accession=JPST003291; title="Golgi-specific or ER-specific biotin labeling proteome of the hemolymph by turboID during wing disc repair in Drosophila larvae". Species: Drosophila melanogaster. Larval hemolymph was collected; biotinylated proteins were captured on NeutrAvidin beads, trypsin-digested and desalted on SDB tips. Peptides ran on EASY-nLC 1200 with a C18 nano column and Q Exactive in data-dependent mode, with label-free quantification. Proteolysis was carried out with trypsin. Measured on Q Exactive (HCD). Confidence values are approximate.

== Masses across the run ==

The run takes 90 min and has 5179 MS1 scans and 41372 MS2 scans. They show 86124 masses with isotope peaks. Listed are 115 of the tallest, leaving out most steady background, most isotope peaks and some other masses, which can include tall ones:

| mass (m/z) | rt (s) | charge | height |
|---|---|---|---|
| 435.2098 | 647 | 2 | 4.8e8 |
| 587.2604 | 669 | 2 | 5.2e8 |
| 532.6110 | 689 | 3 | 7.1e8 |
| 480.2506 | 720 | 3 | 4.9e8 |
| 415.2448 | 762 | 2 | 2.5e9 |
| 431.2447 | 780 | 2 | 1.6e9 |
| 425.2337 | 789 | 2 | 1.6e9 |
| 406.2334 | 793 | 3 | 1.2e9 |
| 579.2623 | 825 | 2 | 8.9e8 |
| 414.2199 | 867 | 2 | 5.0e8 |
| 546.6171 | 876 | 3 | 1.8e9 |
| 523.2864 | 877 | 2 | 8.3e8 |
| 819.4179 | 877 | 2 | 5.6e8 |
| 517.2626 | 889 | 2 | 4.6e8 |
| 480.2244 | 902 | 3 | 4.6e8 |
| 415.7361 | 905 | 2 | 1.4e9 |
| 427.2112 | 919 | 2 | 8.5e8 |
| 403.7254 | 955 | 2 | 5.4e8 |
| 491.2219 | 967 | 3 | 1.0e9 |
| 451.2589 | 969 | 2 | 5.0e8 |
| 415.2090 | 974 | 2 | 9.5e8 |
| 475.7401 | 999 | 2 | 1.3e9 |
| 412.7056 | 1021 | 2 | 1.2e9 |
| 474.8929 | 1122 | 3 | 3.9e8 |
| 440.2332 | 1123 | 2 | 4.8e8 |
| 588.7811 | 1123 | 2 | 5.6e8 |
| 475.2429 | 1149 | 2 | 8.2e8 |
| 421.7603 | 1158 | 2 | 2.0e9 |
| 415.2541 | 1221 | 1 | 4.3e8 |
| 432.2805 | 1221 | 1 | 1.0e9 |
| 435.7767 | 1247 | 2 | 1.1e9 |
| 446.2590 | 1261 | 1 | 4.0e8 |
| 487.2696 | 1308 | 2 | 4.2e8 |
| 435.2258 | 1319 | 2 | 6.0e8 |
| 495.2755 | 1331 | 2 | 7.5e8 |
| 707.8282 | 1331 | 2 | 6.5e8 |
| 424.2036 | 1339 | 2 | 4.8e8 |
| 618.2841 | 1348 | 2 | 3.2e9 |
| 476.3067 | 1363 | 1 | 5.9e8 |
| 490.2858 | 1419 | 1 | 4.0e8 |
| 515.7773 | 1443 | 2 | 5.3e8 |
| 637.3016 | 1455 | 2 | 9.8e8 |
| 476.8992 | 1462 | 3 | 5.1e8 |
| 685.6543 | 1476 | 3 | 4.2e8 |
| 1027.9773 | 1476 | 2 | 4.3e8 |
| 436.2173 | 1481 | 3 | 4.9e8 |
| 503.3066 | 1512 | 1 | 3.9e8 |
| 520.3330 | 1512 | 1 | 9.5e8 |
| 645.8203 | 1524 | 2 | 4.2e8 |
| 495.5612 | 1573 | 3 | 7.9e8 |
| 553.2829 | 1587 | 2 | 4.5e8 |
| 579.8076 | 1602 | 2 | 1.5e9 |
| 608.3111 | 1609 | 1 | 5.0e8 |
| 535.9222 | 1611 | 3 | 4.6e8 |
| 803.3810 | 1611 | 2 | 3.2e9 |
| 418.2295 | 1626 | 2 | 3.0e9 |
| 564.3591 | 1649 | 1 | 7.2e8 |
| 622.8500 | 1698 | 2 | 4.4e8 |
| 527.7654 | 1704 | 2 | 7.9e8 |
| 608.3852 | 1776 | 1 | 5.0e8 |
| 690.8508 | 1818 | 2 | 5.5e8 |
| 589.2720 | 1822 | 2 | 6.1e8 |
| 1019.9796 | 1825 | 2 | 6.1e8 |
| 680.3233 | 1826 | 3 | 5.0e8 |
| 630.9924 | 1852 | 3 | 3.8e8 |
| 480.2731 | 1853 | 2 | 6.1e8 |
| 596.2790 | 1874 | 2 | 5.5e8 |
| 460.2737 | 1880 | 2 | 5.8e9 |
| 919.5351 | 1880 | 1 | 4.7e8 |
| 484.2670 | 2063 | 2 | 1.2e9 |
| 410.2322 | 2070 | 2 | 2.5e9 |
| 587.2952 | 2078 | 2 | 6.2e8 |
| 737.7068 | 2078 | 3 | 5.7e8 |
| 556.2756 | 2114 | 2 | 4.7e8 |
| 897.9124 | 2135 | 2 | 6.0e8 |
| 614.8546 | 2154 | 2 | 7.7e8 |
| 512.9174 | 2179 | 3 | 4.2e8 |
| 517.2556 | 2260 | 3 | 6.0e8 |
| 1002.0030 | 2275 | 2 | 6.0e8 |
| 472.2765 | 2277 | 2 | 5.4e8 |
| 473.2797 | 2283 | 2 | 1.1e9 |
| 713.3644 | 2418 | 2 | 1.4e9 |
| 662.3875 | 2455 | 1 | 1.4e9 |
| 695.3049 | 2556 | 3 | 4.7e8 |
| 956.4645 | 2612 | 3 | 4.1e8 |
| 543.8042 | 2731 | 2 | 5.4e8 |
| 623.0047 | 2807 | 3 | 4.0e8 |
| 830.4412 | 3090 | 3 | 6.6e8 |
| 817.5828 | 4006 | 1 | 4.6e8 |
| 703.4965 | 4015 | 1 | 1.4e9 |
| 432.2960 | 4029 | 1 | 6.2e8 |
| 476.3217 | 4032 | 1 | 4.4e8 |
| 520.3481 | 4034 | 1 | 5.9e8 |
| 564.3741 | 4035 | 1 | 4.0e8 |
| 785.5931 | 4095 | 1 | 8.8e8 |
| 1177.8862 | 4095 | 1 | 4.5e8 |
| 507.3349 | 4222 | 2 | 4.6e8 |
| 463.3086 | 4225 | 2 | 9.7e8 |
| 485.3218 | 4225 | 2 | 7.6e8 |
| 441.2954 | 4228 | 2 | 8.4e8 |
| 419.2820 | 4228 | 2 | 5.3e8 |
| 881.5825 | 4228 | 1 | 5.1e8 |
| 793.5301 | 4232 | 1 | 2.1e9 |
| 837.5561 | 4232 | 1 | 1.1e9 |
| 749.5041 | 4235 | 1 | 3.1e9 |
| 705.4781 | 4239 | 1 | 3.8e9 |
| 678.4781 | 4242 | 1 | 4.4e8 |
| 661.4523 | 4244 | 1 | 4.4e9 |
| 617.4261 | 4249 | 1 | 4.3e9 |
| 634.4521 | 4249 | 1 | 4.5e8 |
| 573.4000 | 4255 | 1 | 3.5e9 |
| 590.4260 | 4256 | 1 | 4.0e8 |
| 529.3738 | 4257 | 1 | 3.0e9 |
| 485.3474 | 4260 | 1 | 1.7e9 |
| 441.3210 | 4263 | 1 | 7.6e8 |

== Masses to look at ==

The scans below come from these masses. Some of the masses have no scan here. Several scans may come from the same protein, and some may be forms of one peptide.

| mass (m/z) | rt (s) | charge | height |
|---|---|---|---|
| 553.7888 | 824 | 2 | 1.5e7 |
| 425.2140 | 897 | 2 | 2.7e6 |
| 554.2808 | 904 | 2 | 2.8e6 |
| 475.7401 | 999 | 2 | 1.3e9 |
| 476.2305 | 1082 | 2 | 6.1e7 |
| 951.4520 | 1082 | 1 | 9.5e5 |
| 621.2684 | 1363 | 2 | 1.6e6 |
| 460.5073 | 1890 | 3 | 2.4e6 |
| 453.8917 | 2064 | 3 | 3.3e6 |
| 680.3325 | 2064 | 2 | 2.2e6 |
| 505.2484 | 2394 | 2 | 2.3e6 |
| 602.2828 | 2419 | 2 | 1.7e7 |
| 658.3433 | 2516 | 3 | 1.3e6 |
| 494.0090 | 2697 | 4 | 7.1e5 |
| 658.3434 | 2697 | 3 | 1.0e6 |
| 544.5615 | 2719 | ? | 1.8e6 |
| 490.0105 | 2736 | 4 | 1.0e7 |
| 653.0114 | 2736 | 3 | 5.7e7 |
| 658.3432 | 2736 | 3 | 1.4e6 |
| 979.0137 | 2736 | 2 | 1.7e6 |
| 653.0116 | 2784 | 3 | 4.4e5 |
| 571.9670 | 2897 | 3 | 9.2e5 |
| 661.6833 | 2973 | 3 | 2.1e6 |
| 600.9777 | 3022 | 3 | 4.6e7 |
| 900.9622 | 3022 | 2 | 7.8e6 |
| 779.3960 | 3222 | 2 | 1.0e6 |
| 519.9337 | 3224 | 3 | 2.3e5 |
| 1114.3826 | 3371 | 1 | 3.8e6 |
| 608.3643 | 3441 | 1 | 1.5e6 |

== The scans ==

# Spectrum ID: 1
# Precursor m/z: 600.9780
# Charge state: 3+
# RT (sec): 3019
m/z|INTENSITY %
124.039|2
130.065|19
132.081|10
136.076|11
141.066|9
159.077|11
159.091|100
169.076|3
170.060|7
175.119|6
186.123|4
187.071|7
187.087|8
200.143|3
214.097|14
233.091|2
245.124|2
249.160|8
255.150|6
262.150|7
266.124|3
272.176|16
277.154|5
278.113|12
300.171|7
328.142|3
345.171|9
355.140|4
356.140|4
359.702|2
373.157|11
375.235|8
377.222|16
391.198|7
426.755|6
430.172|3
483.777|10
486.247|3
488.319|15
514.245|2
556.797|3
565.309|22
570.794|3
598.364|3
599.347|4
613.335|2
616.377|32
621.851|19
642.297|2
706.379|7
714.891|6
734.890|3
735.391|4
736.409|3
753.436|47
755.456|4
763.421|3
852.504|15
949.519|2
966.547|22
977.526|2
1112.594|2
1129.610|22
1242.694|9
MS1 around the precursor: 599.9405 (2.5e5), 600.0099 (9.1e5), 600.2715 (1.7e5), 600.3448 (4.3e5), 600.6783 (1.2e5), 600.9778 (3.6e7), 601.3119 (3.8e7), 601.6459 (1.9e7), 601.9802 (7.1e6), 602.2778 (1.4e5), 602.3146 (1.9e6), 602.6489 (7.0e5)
Peak labels:
immonium W: 159.091
y6+: 753.436
y5+: 616.377
y9++: 565.309
y9+: 1129.610
y8+: 966.547
y10++: 621.851
y6++: 377.222
int(WL-CO): 272.176
y4+: 488.319
y7+: 852.504
int(YN): 278.113
immonium Y: 136.076
a2+: 159.077
y8++: 483.777
y10+: 1242.694
int(LY-CO): 249.160
y3+: 375.235
int(LYN): 391.198
int(WL): 300.171
y11-NH3++: 706.379
b2+: 187.071
y2+: 262.150
y1+: 175.119
y11++: 714.891
y7++: 426.755
int(LY): 277.154
y5-NH3+: 599.347
b3-H2O+: 355.140
int(WWL): 486.247
y9-NH3++: 556.797
int(HQ): 266.124
y6-NH3+: 736.409
y5-H2O+: 598.364
y10-NH3++: 613.335
y8-NH3+: 949.519
y2-NH3+: 245.124
Candidates:
#1 GEWWLYNVHQLLSR (0.99)

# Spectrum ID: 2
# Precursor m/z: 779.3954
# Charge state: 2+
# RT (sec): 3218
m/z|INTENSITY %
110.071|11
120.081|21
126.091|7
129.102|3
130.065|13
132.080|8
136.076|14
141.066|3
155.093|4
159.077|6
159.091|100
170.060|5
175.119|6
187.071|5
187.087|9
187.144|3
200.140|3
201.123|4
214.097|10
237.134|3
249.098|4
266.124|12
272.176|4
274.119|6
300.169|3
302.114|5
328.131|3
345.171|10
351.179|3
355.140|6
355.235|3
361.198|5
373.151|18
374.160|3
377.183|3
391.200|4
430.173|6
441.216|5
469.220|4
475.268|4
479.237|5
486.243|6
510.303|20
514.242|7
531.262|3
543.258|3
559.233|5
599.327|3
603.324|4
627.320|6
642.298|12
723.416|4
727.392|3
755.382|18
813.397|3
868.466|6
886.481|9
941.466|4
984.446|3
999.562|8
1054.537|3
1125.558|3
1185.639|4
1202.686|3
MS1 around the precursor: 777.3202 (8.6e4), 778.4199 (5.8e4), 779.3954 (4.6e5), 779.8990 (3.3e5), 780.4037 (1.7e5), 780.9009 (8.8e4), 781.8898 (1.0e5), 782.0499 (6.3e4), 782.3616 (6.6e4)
Compared with scan 1, this peptide measures about 243.14 Da lighter. The peaks in common include that scan's b2+. Shifted by that mass: scan 1's y6+ to 510.303 (y4+ here), y8+ to 723.416 (y6+ here), y9+ to 886.481 (y7+ here), y10+ to 999.562 (y8+ here).
Peak labels:
immonium W: 159.091
y4+: 510.303
b3+: 373.151
immonium Y: 136.076
int(HQ): 266.124
immonium H: 110.071
y7+: 886.481
y8+: 999.562
int(YNVH): 514.242
a2+: 159.077
b3-H2O+: 355.140
int(NVHQ): 479.237
b4+: 559.233
b2+: 187.071
int(LYN): 391.200
y6+: 723.416
y9+: 1185.639
int(WL-CO): 272.176
int(VH): 237.134
y3-H2O+: 355.235
int(NVH): 351.179
int(YNV): 377.183
int(WL): 300.169
Candidates:
#1 GEWWLYNVHQLL (0.99)

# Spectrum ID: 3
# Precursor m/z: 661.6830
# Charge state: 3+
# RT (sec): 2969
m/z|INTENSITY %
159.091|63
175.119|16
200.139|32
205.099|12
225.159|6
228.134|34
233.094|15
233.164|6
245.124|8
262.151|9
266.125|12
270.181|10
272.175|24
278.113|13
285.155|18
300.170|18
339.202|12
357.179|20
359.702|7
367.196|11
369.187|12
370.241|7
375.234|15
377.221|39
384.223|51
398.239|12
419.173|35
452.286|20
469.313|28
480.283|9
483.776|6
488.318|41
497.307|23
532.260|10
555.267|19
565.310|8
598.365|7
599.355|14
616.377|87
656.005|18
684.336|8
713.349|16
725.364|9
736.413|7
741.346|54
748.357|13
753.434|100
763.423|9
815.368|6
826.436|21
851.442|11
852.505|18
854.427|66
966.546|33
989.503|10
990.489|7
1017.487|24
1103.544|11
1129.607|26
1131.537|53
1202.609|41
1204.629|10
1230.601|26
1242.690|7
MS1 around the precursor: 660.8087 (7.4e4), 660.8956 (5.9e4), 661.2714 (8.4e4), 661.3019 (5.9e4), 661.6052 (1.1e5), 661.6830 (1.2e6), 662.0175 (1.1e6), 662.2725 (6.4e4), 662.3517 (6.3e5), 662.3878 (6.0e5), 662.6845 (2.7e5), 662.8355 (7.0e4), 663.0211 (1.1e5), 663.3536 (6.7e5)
Against scan 1, this peptide measures about 182.12 Da heavier. Recurring here: scan 1's y6+, y6++, y7+, y8+, y8++, y9+, y9++ and y10+. Moved by the same mass: that scan's b2+ to 369.187 (b3+ here).
Peak labels:
y6+: 753.434
y5+: 616.377
b6+: 854.427
immonium W: 159.091
b5+: 741.346
b8+: 1131.537
a9+: 1202.609
y4+: 488.318
y6++: 377.221
y8+: 966.546
b9+: 1230.601
y9+: 1129.607
int(WL-CO): 272.175
b7+: 1017.487
a6+: 826.436
b4+: 555.267
p-NH3+++: 656.005
int(WL): 300.170
y7+: 852.505
y1+: 175.119
a5+: 713.349
y3+: 375.234
y5-NH3+: 599.355
int(YN): 278.113
b11++: 748.357
b3+: 369.187
int(HQ): 266.125
a8+: 1103.544
a7+: 989.503
y2+: 262.151
b10++: 684.336
y9++: 565.310
y2-NH3+: 245.124
y5-H2O+: 598.365
y10+: 1242.690
y6-NH3+: 736.413
y8++: 483.776
Candidates:
#1 [+26.0157]-RGEWWLYNVHQLLSR (0.55)
#2 something else (0.45)

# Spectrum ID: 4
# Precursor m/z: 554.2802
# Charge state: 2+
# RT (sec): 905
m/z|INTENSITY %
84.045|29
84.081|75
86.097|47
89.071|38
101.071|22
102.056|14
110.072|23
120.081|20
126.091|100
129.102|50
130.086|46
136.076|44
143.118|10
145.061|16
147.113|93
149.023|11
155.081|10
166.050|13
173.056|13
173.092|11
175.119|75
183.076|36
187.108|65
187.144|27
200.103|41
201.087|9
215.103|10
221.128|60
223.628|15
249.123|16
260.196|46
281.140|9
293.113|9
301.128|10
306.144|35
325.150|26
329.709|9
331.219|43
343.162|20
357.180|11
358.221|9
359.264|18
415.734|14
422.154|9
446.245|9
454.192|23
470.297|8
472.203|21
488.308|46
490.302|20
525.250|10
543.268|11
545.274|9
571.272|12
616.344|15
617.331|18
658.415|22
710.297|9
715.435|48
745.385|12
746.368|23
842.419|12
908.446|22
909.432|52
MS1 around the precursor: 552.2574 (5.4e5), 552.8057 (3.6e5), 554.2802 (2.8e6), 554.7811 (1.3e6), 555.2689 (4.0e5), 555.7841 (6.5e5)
Peak labels:
y1+: 175.119
a2+: 221.128
immonium L/I: 86.097
y2+: 331.219
b3+: 306.144
immonium F: 120.081
b2+: 249.123
y3+: 446.245
p-H2O++: 545.274
Candidates:
#1 TFGLQ[+0.9840]NDRR (0.50)
#2 TFGLQN[+0.9840]DRR (0.25)
#3 something else (0.25)
The site of the modification is ambiguous.

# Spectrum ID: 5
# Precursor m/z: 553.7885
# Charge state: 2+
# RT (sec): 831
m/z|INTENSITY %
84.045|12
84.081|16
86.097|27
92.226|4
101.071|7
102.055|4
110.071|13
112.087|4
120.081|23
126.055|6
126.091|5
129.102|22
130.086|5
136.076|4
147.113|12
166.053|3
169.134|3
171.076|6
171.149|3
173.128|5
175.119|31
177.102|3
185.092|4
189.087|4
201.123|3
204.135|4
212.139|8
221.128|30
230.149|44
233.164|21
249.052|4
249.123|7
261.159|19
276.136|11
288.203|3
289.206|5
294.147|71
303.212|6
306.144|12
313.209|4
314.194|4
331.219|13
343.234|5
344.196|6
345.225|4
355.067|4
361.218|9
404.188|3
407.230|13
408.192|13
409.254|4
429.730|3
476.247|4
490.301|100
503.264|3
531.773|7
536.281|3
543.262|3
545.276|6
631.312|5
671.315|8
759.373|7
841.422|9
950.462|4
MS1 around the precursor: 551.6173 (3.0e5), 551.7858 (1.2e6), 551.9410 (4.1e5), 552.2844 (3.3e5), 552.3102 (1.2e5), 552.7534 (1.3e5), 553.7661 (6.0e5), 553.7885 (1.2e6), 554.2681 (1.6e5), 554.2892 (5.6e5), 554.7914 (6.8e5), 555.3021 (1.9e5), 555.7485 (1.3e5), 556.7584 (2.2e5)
Peak labels:
y1+: 175.119
a2+: 221.128
immonium L/I: 86.097
immonium F: 120.081
y2+: 331.219
b3+: 306.144
immonium Q-NH3: 84.045
y7-NH3+: 841.422
y5-NH3+: 671.315
b2+: 249.123
immonium Q: 101.071
p-NH3++: 545.276
y2-NH3+: 314.194
immonium R-NH3: 112.087
y2-H2O+: 313.209
y4-NH3+: 543.262
y8++: 503.264
y7++: 429.730
Candidates:
#1 TFGLQNDRR (0.99)

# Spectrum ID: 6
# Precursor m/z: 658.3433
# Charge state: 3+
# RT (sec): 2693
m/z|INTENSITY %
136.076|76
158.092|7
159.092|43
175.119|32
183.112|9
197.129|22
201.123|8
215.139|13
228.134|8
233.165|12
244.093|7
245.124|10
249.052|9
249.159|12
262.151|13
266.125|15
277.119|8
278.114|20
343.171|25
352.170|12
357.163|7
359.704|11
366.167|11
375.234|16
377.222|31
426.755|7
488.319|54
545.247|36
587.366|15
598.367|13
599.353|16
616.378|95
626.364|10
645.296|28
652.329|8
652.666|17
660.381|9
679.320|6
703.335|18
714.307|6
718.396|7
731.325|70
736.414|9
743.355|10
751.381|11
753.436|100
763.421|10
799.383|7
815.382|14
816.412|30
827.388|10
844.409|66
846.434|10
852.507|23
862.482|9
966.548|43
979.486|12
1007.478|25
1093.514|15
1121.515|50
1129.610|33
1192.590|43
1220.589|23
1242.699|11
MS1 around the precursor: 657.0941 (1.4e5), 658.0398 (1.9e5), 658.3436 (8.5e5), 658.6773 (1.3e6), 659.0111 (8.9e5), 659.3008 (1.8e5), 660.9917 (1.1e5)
Against scan 1, the neutral mass is about 172.10 Da heavier. The peaks in common include that scan's y5+, y6+, y6++, y7+, y7++, y8+, y9+ and y10+.
Peak labels:
y6+: 753.436
y5+: 616.378
immonium Y: 136.076
b5+: 731.325
b6+: 844.409
y4+: 488.319
b8+: 1121.515
y8+: 966.548
a9+: 1192.590
immonium W: 159.092
b4+: 545.247
y9+: 1129.610
y1+: 175.119
y6++: 377.222
a6+: 816.412
b3+: 343.171
b7+: 1007.478
y7+: 852.507
b9+: 1220.589
int(YN): 278.114
a5+: 703.335
p-NH3+++: 652.666
y3+: 375.234
y5-NH3+: 599.353
a8+: 1093.514
int(HQ): 266.125
y2+: 262.151
y5-H2O+: 598.367
y10+: 1242.699
b5++: 366.167
b11++: 743.355
b6-NH3+: 827.388
y2-NH3+: 245.124
y6-NH3+: 736.414
int(LS-H2O): 183.112
int(LS): 201.123
y7++: 426.755
y1-NH3+: 158.092
b5-H2O++: 357.163
b10++: 679.320
Candidates:
#1 RGEW[+15.9949]WLYNVHQLLSR (0.90)

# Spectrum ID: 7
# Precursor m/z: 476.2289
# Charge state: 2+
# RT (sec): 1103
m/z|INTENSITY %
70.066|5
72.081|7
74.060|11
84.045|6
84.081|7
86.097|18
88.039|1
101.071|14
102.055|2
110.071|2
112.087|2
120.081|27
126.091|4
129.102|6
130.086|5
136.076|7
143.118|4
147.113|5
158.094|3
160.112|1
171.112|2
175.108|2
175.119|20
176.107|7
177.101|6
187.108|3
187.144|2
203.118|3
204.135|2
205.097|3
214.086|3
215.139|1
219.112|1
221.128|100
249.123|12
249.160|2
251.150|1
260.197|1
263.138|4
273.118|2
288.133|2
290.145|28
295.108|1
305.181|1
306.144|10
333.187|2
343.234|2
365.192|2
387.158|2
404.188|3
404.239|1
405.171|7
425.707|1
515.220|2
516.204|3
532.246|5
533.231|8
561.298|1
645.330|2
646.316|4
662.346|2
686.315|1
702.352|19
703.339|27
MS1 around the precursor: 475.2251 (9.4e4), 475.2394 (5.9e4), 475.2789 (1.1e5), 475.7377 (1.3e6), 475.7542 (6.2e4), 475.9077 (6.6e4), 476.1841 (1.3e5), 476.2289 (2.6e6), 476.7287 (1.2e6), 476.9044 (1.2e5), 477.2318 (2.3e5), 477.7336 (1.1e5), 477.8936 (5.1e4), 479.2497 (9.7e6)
Against scan 5, this peptide measures about 155.12 Da lighter. The peaks in common include scan 5's b2+, b3+ and y1+. Moved by the same mass, divided by the ion's charge: scan 5's y8++ to 425.707 (y7++ here).
Peak labels:
a2+: 221.128
y2+: 290.145
y6+: 703.339
immonium F: 120.081
y1+: 175.119
immonium L/I: 86.097
immonium Q: 101.071
b2+: 249.123
a1+: 74.060
b3+: 306.144
y4+: 533.231
y3+: 405.171
int(FG-CO): 177.101
immonium Q-NH3: 84.045
int(GL-CO): 143.118
y5+: 646.316
y1-NH3+: 158.094
y4-NH3+: 516.204
int(FG): 205.097
y3-H2O+: 387.158
y4-H2O+: 515.220
int(GL): 171.112
immonium R-NH3: 112.087
y2-NH3+: 273.118
b3-H2O+: 288.133
y6-NH3+: 686.315
immonium D: 88.039
y7++: 425.707
Candidates:
#1 TFGLQN[+0.9840]DR (0.90)
#2 TFGLQ[+0.9840]NDR (0.05)
The site of the modification is ambiguous.

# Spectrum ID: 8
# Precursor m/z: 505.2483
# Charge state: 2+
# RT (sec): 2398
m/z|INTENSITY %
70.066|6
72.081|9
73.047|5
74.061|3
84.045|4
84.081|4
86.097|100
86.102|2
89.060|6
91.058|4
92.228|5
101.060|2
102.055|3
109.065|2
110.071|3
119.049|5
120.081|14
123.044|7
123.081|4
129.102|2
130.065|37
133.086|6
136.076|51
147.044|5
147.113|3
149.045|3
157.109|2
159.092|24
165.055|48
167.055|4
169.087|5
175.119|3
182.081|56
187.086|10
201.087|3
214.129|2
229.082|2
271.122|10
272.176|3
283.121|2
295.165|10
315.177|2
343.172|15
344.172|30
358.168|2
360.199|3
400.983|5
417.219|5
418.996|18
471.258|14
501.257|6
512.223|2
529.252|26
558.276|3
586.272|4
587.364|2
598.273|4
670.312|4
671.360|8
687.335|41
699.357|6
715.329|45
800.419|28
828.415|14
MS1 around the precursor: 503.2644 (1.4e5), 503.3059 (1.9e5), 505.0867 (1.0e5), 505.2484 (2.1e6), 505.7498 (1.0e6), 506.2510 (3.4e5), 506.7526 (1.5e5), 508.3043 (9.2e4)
Peak labels:
immonium L/I: 86.097
y1+: 182.081
immonium Y: 136.076
b5+: 715.329
a5+: 687.335
a6+: 800.419
b4+: 529.252
immonium W: 159.092
b3+: 343.172
b6+: 828.415
y2+: 295.165
a4+: 501.257
immonium E-H2O: 84.045
immonium E: 102.055
b5++: 358.168
a3+: 315.177
b4-NH3+: 512.223
b2+: 214.129
Candidates:
#1 RGEWWLY (0.95)

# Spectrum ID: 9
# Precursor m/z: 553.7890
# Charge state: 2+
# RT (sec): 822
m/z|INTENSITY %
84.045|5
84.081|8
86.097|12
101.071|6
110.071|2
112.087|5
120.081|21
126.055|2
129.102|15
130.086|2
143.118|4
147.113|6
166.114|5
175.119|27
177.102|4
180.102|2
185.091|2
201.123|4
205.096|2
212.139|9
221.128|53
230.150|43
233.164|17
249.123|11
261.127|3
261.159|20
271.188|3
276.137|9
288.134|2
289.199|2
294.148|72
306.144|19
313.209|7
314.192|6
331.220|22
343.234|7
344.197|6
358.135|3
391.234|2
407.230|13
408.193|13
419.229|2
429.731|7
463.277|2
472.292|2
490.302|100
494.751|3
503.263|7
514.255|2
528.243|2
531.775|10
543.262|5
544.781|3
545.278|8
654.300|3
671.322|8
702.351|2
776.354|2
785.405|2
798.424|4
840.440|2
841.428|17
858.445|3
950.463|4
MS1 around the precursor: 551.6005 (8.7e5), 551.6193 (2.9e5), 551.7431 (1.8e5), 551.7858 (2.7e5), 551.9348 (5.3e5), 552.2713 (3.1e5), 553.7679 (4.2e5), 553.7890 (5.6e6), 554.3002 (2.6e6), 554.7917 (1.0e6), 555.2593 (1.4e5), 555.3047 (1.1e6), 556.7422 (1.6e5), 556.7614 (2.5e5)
Same precursor as scan 5 and at about the same time. The peaks in common include that scan's b2+, b3+, y1+, y2+, y7++ and y8++.
Peak labels:
a2+: 221.128
y1+: 175.119
y2+: 331.220
immonium F: 120.081
b3+: 306.144
y7-NH3+: 841.428
immonium L/I: 86.097
b2+: 249.123
p-NH3++: 545.278
y5-NH3+: 671.322
y7++: 429.731
y8++: 503.263
y2-H2O+: 313.209
immonium Q: 101.071
y2-NH3+: 314.192
immonium R-NH3: 112.087
y4-NH3+: 543.262
immonium Q-NH3: 84.045
p-H2O++: 544.781
int(QND): 358.135
y7+: 858.445
y8-NH3++: 494.751
b7+: 776.354
y7-H2O+: 840.440
b3-H2O+: 288.134
b4+: 419.229
a4+: 391.234
Candidates:
#1 TFGLQNDRR (0.99)

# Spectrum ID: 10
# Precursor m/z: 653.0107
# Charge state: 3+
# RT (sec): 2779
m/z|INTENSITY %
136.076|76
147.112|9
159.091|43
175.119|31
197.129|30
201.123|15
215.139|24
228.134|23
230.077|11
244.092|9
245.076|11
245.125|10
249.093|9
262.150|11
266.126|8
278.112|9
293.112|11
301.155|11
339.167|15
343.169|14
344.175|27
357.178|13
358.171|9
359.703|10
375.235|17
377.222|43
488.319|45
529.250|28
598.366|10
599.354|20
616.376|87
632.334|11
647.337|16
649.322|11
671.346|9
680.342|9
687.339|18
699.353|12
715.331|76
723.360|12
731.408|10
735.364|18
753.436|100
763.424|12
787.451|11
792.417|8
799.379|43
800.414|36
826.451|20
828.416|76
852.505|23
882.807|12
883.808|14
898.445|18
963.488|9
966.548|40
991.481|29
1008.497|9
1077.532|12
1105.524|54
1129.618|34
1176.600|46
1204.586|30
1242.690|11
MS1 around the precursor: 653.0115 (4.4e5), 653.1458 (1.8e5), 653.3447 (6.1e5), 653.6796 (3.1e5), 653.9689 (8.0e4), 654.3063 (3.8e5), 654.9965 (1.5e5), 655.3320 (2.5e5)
Against scan 6, this peptide measures about 16.00 Da lighter. The peaks in common include that scan's y4+, y5+, y6+, y6++, y7+, y8+, y9+ and y10+. Moved by the same mass, divided by the ion's charge: that scan's b4+ to 529.250, b5+ to 715.331, b5++ to 358.171, b6+ to 828.416, b7+ to 991.481.
Peak labels:
y6+: 753.436
y5+: 616.376
immonium Y: 136.076
b6+: 828.416
b5+: 715.331
b8+: 1105.524
a9+: 1176.600
y4+: 488.319
immonium W: 159.091
y6++: 377.222
y8+: 966.548
y9+: 1129.618
y1+: 175.119
b9+: 1204.586
b7+: 991.481
b4+: 529.250
y7+: 852.505
y5-NH3+: 599.354
a5+: 687.339
b11++: 735.364
y3+: 375.235
p-NH3+++: 647.337
int(LS): 201.123
b3+: 343.169
a8+: 1077.532
y10+: 1242.690
y2+: 262.150
y2-NH3+: 245.125
y5-H2O+: 598.366
a7+: 963.488
b5++: 358.171
int(YN): 278.112
int(HQ): 266.126
Candidates:
#1 RGEWWLYNVHQLLSR (0.99)

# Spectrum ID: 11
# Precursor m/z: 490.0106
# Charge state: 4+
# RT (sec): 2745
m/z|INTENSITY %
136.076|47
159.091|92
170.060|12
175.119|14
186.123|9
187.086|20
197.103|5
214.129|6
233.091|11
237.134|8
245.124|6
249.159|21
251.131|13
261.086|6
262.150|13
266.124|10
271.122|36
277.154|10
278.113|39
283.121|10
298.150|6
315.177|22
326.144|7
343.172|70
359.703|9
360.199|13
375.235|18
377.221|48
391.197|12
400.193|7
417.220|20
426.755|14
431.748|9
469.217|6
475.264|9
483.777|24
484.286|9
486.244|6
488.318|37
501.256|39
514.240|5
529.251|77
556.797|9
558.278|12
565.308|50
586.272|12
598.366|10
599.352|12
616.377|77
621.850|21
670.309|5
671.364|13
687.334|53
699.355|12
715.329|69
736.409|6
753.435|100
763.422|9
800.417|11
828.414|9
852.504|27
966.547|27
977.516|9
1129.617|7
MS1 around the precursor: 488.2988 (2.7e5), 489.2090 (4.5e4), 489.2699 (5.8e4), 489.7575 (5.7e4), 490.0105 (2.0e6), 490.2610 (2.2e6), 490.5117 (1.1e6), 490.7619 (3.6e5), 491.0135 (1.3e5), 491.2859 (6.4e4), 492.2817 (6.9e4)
Same neutral mass as scan 10, in a different charge state. The peaks in common include that scan's y3+, y4+, y5+, y6+, y6++, y7+, y8+ and y9+.
Peak labels:
y6+: 753.435
immonium W: 159.091
b4+: 529.251
y5+: 616.377
b3+: 343.172
b5+: 715.329
a5+: 687.334
y9++: 565.308
y6++: 377.221
immonium Y: 136.076
int(YN): 278.113
a4+: 501.256
y4+: 488.318
y8+: 966.547
y7+: 852.504
y8++: 483.777
a3+: 315.177
int(LY-CO): 249.159
y10++: 621.850
y3+: 375.235
y1+: 175.119
y7++: 426.755
y2+: 262.150
int(LYN): 391.197
y5-NH3+: 599.352
a6+: 800.417
int(HQ): 266.124
int(LY): 277.154
y5-H2O+: 598.366
y9-NH3++: 556.797
y8-NH3++: 475.264
b6+: 828.414
int(VH): 237.134
b3-NH3+: 326.144
y9+: 1129.617
y6-NH3+: 736.409
b2+: 214.129
y2-NH3+: 245.124
b2-NH3+: 197.103
int(YNVH): 514.240
Candidates:
#1 RGEWWLYNVHQLLSR (0.99)

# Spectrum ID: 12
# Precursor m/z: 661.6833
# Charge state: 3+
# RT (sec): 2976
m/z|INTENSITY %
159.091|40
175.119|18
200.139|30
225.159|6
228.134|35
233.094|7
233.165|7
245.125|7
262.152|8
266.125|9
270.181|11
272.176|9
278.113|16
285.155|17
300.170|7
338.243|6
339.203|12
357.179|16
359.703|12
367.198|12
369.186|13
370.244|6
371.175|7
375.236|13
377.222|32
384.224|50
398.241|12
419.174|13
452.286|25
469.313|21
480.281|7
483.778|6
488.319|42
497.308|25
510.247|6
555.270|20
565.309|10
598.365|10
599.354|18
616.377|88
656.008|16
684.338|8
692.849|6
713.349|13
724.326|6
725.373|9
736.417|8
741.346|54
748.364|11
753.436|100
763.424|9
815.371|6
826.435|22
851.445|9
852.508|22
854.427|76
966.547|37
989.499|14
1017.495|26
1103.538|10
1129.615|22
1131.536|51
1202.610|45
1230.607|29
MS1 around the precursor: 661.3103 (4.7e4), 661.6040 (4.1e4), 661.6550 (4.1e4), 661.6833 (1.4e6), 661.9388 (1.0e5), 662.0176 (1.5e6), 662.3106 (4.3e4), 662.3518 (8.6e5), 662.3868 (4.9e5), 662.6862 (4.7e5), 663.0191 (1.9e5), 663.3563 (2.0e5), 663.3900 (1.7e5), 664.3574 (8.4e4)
Against scan 11, the neutral mass is about 26.01 Da heavier. The peaks in common include that scan's y5+, y6+, y6++, y7+, y8+, y8++, y9+ and y9++. Shifted by that mass: scan 11's b3+ to 369.186, b4+ to 555.270, b5+ to 741.346, b6+ to 854.427.
Peak labels:
y6+: 753.436
y5+: 616.377
b6+: 854.427
b5+: 741.346
b8+: 1131.536
a9+: 1202.610
y4+: 488.319
immonium W: 159.091
y8+: 966.547
y6++: 377.222
b9+: 1230.607
b7+: 1017.495
a6+: 826.435
y7+: 852.508
y9+: 1129.615
b4+: 555.270
y1+: 175.119
y5-NH3+: 599.354
int(YN): 278.113
p-NH3+++: 656.008
a7+: 989.499
b3+: 369.186
y3+: 375.236
a5+: 713.349
b11++: 748.364
a8+: 1103.538
y9++: 565.309
y5-H2O+: 598.365
int(HQ): 266.125
int(WL-CO): 272.176
y2+: 262.152
b10++: 684.338
y6-NH3+: 736.417
int(WL): 300.170
b5++: 371.175
y2-NH3+: 245.125
b5-NH3+: 724.326
y8++: 483.778
Candidates:
#1 [+26.0157]-RGEWWLYNVHQLLSR (0.60)
#2 something else (0.40)

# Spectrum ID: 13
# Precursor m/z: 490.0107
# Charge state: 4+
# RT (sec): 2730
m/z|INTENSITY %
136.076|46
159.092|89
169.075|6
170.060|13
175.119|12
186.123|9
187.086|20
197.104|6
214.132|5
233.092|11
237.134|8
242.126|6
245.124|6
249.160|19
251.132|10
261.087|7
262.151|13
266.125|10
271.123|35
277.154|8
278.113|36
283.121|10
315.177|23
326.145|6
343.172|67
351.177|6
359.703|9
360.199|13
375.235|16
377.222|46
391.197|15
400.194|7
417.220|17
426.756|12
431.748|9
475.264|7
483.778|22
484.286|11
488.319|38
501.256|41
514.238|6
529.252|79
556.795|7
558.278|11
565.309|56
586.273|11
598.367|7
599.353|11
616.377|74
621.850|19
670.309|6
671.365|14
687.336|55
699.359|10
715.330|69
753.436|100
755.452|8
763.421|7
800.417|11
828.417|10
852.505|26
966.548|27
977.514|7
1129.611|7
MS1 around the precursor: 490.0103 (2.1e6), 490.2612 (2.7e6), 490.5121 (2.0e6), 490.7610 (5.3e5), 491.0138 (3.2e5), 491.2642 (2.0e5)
The same precursor as scan 11 and at about the same time. Recurring here: scan 11's y6++, y7+, y7++, y8+, y8++, y9+, y9++ and y10++.
Peak labels:
y6+: 753.436
immonium W: 159.092
b4+: 529.252
y5+: 616.377
b5+: 715.330
b3+: 343.172
y9++: 565.309
a5+: 687.336
immonium Y: 136.076
y6++: 377.222
a4+: 501.256
y4+: 488.319
int(YN): 278.113
y8+: 966.548
y7+: 852.505
a3+: 315.177
y8++: 483.778
y10++: 621.850
int(LY-CO): 249.160
y3+: 375.235
int(LYN): 391.197
y2+: 262.151
y1+: 175.119
y7++: 426.756
y5-NH3+: 599.353
a6+: 800.417
int(HQ): 266.125
b6+: 828.417
int(LY): 277.154
int(VH): 237.134
y5-H2O+: 598.367
y9-NH3++: 556.795
y8-NH3++: 475.264
y9+: 1129.611
b3-NH3+: 326.145
int(YNVH): 514.238
b2-NH3+: 197.104
y2-NH3+: 245.124
int(NVH): 351.177
b2+: 214.132
Candidates:
#1 RGEWWLYNVHQLLSR (0.99)

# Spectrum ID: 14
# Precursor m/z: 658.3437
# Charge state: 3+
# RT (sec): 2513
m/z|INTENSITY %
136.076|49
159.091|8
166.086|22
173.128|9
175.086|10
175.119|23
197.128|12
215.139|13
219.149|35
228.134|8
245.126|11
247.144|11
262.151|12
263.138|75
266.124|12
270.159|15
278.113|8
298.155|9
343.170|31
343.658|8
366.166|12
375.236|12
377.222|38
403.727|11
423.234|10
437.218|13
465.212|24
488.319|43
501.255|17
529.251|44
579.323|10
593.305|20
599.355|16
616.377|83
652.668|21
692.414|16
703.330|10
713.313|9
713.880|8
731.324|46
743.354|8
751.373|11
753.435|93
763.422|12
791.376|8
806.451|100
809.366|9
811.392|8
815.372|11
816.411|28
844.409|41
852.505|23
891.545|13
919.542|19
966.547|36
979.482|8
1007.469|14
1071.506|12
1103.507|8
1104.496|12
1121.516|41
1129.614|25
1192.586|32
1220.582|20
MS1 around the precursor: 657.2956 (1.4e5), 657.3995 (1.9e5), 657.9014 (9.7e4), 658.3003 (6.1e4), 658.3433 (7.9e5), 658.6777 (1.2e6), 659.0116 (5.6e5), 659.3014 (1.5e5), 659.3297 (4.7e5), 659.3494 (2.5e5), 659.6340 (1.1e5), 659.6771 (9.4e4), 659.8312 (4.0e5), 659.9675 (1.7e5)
Same precursor as scan 6, but 3 min earlier. A modification may sit on another residue here, which would move the fragments between the two sites. The peaks in common include that scan's y3+, y4+, y5+, y6+, y6++, y7+, y8+ and y9+.
Peak labels:
y6+: 753.435
y5+: 616.377
immonium Y: 136.076
b5+: 731.324
b4+: 529.251
y4+: 488.319
b6+: 844.409
b8+: 1121.516
y6++: 377.222
y8+: 966.547
a9+: 1192.586
b3+: 343.170
a6+: 816.411
y9+: 1129.614
y7+: 852.505
y1+: 175.119
p-NH3+++: 652.668
b9+: 1220.582
a4+: 501.255
y5-NH3+: 599.355
b7+: 1007.469
b5++: 366.166
b8-NH3+: 1104.496
int(HQ): 266.124
y2+: 262.151
y3+: 375.236
y2-NH3+: 245.126
a5+: 703.330
b5-H2O+: 713.313
y11-H2O++: 713.880
b12-NH3++: 791.376
int(YN): 278.113
immonium W: 159.091
a7+: 979.482
b8-H2O+: 1103.507
b11++: 743.354
Candidates:
#1 RGEWW[+15.9949]LYNVHQLLSR (0.75)
#2 something else (0.25)

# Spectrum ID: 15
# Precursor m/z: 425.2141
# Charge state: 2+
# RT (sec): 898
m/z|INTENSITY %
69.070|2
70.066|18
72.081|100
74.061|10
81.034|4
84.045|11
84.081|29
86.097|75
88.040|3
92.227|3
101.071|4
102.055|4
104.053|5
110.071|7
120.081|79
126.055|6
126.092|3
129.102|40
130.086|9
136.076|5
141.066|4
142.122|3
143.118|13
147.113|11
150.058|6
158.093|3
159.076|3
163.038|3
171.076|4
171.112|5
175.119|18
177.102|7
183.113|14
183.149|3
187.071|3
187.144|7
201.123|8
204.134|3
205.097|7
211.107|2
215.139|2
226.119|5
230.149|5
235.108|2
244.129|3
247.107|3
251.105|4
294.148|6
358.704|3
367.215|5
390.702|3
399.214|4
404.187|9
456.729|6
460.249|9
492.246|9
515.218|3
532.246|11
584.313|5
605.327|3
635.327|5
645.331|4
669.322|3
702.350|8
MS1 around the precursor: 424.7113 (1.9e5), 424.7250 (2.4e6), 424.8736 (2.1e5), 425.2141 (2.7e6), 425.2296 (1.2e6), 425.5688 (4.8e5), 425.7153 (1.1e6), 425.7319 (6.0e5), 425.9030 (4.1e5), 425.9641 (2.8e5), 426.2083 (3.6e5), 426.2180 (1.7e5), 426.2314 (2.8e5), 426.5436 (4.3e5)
Peak labels:
immonium F: 120.081
immonium L/I: 86.097
y1+: 175.119
immonium Q-NH3: 84.045
y4+: 532.246
y3+: 404.187
y6+: 702.350
a2+: 177.102
b2+: 205.097
immonium Q: 101.071
y5+: 645.331
y4-NH3+: 515.218
immonium D: 88.040
y1-NH3+: 158.093
Candidates:
#1 FGLQNDR (0.85)
#2 something else (0.15)

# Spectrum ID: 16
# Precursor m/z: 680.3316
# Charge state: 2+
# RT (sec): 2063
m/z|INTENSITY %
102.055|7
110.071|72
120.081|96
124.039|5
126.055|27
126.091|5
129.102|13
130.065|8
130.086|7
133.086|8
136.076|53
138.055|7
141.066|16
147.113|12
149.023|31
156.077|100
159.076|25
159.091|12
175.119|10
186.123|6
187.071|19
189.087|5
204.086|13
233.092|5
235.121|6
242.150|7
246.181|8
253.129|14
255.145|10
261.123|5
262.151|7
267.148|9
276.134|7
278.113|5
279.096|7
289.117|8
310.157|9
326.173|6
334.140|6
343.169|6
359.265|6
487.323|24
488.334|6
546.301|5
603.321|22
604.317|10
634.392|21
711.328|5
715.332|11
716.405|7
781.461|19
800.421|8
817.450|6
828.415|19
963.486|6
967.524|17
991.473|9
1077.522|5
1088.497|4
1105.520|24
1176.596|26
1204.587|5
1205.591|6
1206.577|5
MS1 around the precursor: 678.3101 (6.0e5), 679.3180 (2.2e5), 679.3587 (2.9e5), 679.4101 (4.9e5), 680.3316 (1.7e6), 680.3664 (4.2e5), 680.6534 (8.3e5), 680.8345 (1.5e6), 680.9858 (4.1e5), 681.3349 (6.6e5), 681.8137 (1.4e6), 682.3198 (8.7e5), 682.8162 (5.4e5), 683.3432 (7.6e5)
Compared with scan 8, this peptide measures about 350.17 Da heavier. Recurring here: scan 8's b3+, b5+ and b6+.
Peak labels:
y1+: 156.077
immonium H: 110.071
immonium Y: 136.076
a9+: 1176.596
b8+: 1105.520
b6+: 828.415
immonium W: 159.091
b5+: 715.332
y2+: 255.145
b7+: 991.473
a6+: 800.421
immonium E: 102.055
b9+ isotope: 1205.591
b3+: 343.169
a7+: 963.486
b9+: 1204.587
a8+: 1077.522
b8-NH3+: 1088.497
Candidates:
#1 RGEWWLYNVH (0.99)

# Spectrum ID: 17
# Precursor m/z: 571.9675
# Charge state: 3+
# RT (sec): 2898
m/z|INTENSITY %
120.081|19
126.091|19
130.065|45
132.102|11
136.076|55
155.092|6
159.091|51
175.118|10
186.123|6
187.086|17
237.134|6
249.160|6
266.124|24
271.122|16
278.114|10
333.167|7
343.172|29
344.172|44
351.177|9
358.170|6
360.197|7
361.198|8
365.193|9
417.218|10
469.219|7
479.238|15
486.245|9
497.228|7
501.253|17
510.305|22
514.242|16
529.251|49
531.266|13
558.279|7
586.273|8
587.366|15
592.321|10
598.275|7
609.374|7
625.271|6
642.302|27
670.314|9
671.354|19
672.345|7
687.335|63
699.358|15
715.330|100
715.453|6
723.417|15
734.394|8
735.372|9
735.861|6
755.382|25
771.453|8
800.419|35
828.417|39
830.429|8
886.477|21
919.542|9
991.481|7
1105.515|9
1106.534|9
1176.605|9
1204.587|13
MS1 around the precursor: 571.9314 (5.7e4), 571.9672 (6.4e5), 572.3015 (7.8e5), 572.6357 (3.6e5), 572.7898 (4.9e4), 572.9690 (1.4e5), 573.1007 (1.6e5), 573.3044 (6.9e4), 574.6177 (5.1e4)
Relative to scan 2, this peptide measures about 156.10 Da heavier. The peaks in common include that scan's y4+, y6+ and y7+. Shifted by that mass: scan 2's b2+ to 343.172 (b3+ here), b3+ to 529.251 (b4+ here), b4+ to 715.330 (b5+ here).
Peak labels:
b5+: 715.330
a5+: 687.335
immonium Y: 136.076
immonium W: 159.091
b4+: 529.251
b6+: 828.417
a6+: 800.419
b3+: 343.172
y4+: 510.305
y7+: 886.477
a4+: 501.253
int(YNVH): 514.242
int(NVHQ): 479.238
y6+: 723.417
b9+: 1204.587
y1+: 132.102
b8+: 1105.515
int(VHQ): 365.193
int(NVH): 351.177
y5+: 609.374
b7+: 991.481
b5++: 358.170
Candidates:
#1 RGEWWLYNVHQLL (0.99)

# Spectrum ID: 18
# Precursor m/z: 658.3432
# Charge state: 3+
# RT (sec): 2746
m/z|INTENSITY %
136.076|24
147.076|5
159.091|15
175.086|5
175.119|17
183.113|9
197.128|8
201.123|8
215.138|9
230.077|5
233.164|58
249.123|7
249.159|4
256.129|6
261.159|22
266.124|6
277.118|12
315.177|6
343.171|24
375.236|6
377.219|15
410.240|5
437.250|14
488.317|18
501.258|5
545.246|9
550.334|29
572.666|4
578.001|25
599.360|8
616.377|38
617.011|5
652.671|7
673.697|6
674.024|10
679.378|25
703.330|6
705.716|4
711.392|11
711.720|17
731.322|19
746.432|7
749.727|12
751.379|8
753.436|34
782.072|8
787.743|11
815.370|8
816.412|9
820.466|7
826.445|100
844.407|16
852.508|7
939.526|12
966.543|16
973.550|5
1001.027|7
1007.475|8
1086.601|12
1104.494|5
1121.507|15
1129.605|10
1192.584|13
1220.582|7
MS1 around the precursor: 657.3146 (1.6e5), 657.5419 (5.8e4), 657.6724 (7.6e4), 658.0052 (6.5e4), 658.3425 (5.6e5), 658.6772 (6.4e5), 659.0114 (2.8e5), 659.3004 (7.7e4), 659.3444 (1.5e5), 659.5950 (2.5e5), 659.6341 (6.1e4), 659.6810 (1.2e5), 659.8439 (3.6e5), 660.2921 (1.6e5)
Same precursor as scan 6. The peaks in common include scan 6's y3+, y4+, y5+, y6+, y6++, y7+, y8+ and y9+.
Peak labels:
y5+: 616.377
y6+: 753.436
b3+: 343.171
immonium Y: 136.076
b5+: 731.322
y4+: 488.317
y1+: 175.119
y8+: 966.543
b6+: 844.407
y6++: 377.219
b8+: 1121.507
immonium W: 159.091
a9+: 1192.584
y9+: 1129.605
a6+: 816.412
b4+: 545.246
b7+: 1007.475
y7+: 852.508
p-NH3+++: 652.671
b9+: 1220.582
a5+: 703.330
y3+: 375.236
a3+: 315.177
b8-NH3+: 1104.494
Candidates:
#1 RGEW[+15.9949]WLYNVHQLLSR (0.70)
#2 something else (0.30)

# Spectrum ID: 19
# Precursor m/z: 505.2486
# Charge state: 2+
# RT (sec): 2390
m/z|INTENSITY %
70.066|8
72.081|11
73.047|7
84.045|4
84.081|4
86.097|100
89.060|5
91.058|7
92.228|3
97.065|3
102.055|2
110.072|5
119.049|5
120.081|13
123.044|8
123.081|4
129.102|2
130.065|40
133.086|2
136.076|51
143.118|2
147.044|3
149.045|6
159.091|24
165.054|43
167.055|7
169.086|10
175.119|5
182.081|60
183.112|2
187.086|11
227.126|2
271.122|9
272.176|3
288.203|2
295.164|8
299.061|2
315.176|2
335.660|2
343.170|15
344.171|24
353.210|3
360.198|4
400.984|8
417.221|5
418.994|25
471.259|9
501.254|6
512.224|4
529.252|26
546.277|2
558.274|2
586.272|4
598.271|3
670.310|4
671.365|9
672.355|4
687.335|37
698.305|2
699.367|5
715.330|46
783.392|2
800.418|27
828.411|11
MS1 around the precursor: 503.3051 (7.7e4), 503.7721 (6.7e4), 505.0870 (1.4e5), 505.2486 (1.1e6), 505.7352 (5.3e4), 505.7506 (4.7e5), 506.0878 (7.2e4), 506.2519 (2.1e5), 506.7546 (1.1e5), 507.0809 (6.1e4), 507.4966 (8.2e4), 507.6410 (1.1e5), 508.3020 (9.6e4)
The same precursor as scan 8 and at about the same time. The peaks in common include that scan's b3+, b4+, b5+, b6+, y1+ and y2+.
Peak labels:
immonium L/I: 86.097
y1+: 182.081
immonium Y: 136.076
b5+: 715.330
a5+: 687.335
a6+: 800.418
b4+: 529.252
immonium W: 159.091
b3+: 343.170
b6+: 828.411
y2+: 295.164
a4+: 501.254
immonium E-H2O: 84.045
b4-NH3+: 512.224
immonium E: 102.055
a3+: 315.176
b5-NH3+: 698.305
Candidates:
#1 RGEWWLY (0.90)

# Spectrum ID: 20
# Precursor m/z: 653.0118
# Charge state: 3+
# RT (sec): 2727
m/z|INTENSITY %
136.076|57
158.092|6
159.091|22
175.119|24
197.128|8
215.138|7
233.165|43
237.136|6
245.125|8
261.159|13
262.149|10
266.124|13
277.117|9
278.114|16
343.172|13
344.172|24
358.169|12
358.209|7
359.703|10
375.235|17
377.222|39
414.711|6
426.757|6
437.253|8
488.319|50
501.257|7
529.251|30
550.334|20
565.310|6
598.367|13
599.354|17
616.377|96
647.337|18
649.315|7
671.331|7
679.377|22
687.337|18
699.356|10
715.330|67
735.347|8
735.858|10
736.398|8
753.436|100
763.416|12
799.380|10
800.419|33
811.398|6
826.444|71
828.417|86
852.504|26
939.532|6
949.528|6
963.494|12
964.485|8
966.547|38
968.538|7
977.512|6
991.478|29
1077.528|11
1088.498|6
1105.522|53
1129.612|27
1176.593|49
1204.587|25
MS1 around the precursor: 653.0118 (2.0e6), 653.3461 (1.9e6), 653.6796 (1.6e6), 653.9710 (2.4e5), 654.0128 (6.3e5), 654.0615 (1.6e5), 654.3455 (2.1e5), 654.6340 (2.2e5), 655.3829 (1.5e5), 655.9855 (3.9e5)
Same neutral mass as scan 13, at another charge and at about the same time. The peaks in common include that scan's y5+, y6+, y6++, y7+, y7++, y8+, y9+ and y9++.
Peak labels:
y6+: 753.436
y5+: 616.377
b6+: 828.417
b5+: 715.330
immonium Y: 136.076
b8+: 1105.522
y4+: 488.319
a9+: 1176.593
y6++: 377.222
y8+: 966.547
a6+: 800.419
b4+: 529.251
b7+: 991.478
y9+: 1129.612
y7+: 852.504
b9+: 1204.587
y1+: 175.119
immonium W: 159.091
a5+: 687.337
p-NH3+++: 647.337
y5-NH3+: 599.354
y3+: 375.235
int(YN): 278.114
b3+: 343.172
y5-H2O+: 598.367
int(HQ): 266.124
b5++: 358.169
a8+: 1077.528
y2+: 262.149
y2-NH3+: 245.125
a4+: 501.257
b10++: 671.331
y3-NH3+: 358.209
int(WWLY): 649.315
y1-NH3+: 158.092
y9++: 565.310
int(VH): 237.136
y7++: 426.757
b8-NH3+: 1088.498
b6++: 414.711
y8-NH3+: 949.528
Candidates:
#1 RGEWWLYNVHQLLSR (0.99)

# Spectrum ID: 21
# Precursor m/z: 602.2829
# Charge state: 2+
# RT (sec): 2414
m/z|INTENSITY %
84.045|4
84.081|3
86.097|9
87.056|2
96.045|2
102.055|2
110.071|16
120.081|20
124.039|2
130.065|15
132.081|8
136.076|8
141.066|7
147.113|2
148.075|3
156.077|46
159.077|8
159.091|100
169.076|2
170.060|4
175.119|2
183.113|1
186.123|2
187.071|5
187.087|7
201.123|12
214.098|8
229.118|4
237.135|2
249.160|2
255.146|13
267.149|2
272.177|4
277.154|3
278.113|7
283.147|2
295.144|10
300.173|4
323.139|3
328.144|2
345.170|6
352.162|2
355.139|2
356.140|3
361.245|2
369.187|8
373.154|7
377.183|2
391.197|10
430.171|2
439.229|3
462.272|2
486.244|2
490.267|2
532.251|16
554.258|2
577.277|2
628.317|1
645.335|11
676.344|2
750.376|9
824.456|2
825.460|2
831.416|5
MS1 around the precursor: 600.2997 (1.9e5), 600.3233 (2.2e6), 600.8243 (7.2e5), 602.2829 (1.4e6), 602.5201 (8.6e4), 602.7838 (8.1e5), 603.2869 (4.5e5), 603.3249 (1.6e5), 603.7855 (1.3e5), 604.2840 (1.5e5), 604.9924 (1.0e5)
Against scan 16, this peptide measures about 156.10 Da lighter. The peaks in common include that scan's y1+ and y2+. Moved by the same mass: scan 16's b3+ to 187.071 (b2+ here).
Peak labels:
immonium W: 159.091
y1+: 156.077
immonium H: 110.071
y4+: 532.251
y2+: 255.146
y5+: 645.335
int(LYN): 391.197
immonium L/I: 86.097
y3+: 369.187
a2+: 159.077
immonium Y: 136.076
int(YN): 278.113
b3+: 373.154
y6+: 831.416
b2+: 187.071
int(WL-CO): 272.177
int(WL): 300.173
immonium E-H2O: 84.045
int(LY): 277.154
int(LYNV): 490.267
int(YNV): 377.183
int(LY-CO): 249.160
immonium E: 102.055
b3-H2O+: 355.139
int(WLYN): 577.277
y3-NH3+: 352.162
immonium N: 87.056
y2-H2O+: 237.135
Candidates:
#1 GEWWLYNVH (0.99)

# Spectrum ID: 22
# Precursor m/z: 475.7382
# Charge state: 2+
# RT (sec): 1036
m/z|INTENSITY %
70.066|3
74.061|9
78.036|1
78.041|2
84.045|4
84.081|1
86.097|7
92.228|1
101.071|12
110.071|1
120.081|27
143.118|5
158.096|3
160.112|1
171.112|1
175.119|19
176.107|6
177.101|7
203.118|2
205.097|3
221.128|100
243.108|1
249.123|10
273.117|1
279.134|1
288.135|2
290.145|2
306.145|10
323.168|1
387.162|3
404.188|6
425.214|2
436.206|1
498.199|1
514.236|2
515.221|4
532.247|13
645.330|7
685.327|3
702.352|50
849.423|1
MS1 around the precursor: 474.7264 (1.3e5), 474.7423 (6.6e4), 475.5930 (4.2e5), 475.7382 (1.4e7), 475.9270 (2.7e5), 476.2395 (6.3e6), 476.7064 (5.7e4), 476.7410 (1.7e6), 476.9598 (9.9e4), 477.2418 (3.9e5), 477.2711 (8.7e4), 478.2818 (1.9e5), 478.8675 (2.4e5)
Compared with scan 7, the neutral mass is about 0.98 Da lighter. Shared peaks include scan 7's b2+, b3+, y1+ and y2+. Shifted by that mass, divided by the ion's charge: scan 7's y3+ to 404.188, y4+ to 532.247, y5+ to 645.330, y6+ to 702.352, y7++ to 425.214.
Peak labels:
a2+: 221.128
y6+: 702.352
immonium F: 120.081
y1+: 175.119
y4+: 532.247
immonium Q: 101.071
b2+: 249.123
b3+: 306.145
a1+: 74.061
immonium L/I: 86.097
y5+: 645.330
int(FG-CO): 177.101
y3+: 404.188
int(GL-CO): 143.118
immonium Q-NH3: 84.045
y4-NH3+: 515.221
int(FG): 205.097
y6-NH3+: 685.327
y3-NH3+: 387.162
y4-H2O+: 514.236
b3-H2O+: 288.135
y7++: 425.214
y2+: 290.145
y7+: 849.423
int(GL): 171.112
int(QN): 243.108
y2-NH3+: 273.117
y5++: 323.168
Candidates:
#1 TFGLQNDR (0.99)

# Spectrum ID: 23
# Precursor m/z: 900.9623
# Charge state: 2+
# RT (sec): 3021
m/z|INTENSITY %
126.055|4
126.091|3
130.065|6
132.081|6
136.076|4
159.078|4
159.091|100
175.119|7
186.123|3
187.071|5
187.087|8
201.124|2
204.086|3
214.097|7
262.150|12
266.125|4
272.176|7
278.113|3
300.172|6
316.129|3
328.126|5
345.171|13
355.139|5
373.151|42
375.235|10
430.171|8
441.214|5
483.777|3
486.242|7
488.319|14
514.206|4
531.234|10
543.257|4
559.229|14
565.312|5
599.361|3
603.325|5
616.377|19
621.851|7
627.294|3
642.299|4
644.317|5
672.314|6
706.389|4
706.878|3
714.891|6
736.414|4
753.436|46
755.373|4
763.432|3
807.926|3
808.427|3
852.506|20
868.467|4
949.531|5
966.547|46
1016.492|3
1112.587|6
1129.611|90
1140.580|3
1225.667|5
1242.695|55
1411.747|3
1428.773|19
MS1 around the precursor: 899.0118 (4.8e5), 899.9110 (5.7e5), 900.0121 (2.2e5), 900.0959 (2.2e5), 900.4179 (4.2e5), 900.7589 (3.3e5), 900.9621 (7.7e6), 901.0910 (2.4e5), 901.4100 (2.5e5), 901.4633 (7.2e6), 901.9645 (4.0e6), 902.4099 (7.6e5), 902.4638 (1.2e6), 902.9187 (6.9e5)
The same neutral mass as scan 1, in a different charge state and at about the same time. Recurring here: that scan's y7+, y8+, y8++, y9+, y9++, y10+, y10++ and y11++.
Peak labels:
immonium W: 159.091
y9+: 1129.611
y10+: 1242.695
y8+: 966.547
y6+: 753.436
b3+: 373.151
y7+: 852.506
y11+: 1428.773
y5+: 616.377
b4+: 559.229
y4+: 488.319
y2+: 262.150
y3+: 375.235
a4+: 531.234
int(WL-CO): 272.176
y1+: 175.119
y10++: 621.851
y9-NH3+: 1112.587
y11++: 714.891
b5+: 672.314
int(WL): 300.172
a5+: 644.317
y9++: 565.312
b3-H2O+: 355.139
y10-NH3+: 1225.667
b2+: 187.071
immonium Y: 136.076
int(HQ): 266.125
y6-NH3+: 736.414
a2+: 159.078
y12++ isotope: 808.427
int(EW): 316.129
int(YN): 278.113
y11-NH3+: 1411.747
y12++: 807.926
y8++: 483.777
int(LS): 201.124
Candidates:
#1 GEWWLYNVHQLLSR (0.99)

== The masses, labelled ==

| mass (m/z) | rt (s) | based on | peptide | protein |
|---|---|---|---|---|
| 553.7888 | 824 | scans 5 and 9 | TFGLQNDRR | Lsp1alpha |
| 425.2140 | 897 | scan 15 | FGLQNDR | Lsp1alpha |
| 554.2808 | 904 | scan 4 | TFGLQ[+0.9840]NDRR (uncertain) | Lsp1alpha, if the peptide is right |
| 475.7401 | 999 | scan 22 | TFGLQNDR | Lsp1alpha |
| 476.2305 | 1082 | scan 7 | TFGLQN[+0.9840]DR (site uncertain) | Lsp1alpha |
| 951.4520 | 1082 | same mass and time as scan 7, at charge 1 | TFGLQN[+0.9840]DR (site uncertain) | Lsp1alpha |
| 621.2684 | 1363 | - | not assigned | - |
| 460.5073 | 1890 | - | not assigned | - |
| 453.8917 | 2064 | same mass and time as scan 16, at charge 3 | RGEWWLYNVH | Lsp1alpha (or a close relative) |
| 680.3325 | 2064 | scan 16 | RGEWWLYNVH | Lsp1alpha (or a close relative) |
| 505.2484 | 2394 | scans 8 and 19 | RGEWWLY | Lsp1alpha (or a close relative) |
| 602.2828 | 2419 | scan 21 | GEWWLYNVH | Lsp1alpha (or a close relative) |
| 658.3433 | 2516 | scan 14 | RGEWW[+15.9949]LYNVHQLLSR (uncertain) | Lsp1alpha (or a close relative), if the peptide is right |
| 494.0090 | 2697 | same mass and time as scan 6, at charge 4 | RGEW[+15.9949]WLYNVHQLLSR | Lsp1alpha (or a close relative) |
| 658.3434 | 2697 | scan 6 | RGEW[+15.9949]WLYNVHQLLSR | Lsp1alpha (or a close relative) |
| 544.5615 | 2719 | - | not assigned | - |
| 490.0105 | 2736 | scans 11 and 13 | RGEWWLYNVHQLLSR | Lsp1alpha (or a close relative) |
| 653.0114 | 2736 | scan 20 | RGEWWLYNVHQLLSR | Lsp1alpha (or a close relative) |
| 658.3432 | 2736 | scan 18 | RGEW[+15.9949]WLYNVHQLLSR (uncertain) | Lsp1alpha (or a close relative), if the peptide is right |
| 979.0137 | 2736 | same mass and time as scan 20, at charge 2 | RGEWWLYNVHQLLSR | Lsp1alpha (or a close relative) |
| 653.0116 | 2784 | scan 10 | RGEWWLYNVHQLLSR | Lsp1alpha (or a close relative) |
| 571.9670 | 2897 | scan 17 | RGEWWLYNVHQLL | Lsp1alpha (or a close relative) |
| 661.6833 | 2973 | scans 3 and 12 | [+26.0157]-RGEWWLYNVHQLLSR (uncertain) | Lsp1alpha (or a close relative), if the peptide is right |
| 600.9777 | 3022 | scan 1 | GEWWLYNVHQLLSR | Lsp1alpha (or a close relative) |
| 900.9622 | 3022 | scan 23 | GEWWLYNVHQLLSR | Lsp1alpha (or a close relative) |
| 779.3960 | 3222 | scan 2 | GEWWLYNVHQLL | Lsp1alpha (or a close relative) |
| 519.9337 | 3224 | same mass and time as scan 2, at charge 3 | GEWWLYNVHQLL | Lsp1alpha (or a close relative) |
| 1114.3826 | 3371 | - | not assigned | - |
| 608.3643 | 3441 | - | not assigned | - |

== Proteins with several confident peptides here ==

- Scans 1, 2, 5, 6, 7, 8, 9, 10, 11, 13, 15, 16, 17, 19, 20, 21, 22 and 23: 10 peptides of Larval serum protein 1 alpha chain (Lsp1alpha, P11995). These scans cover residues 342-364 of its 816 residues. 7 of the peptides could also come from a close relative. Scans 3, 4, 12, 14 and 18 may belong here too.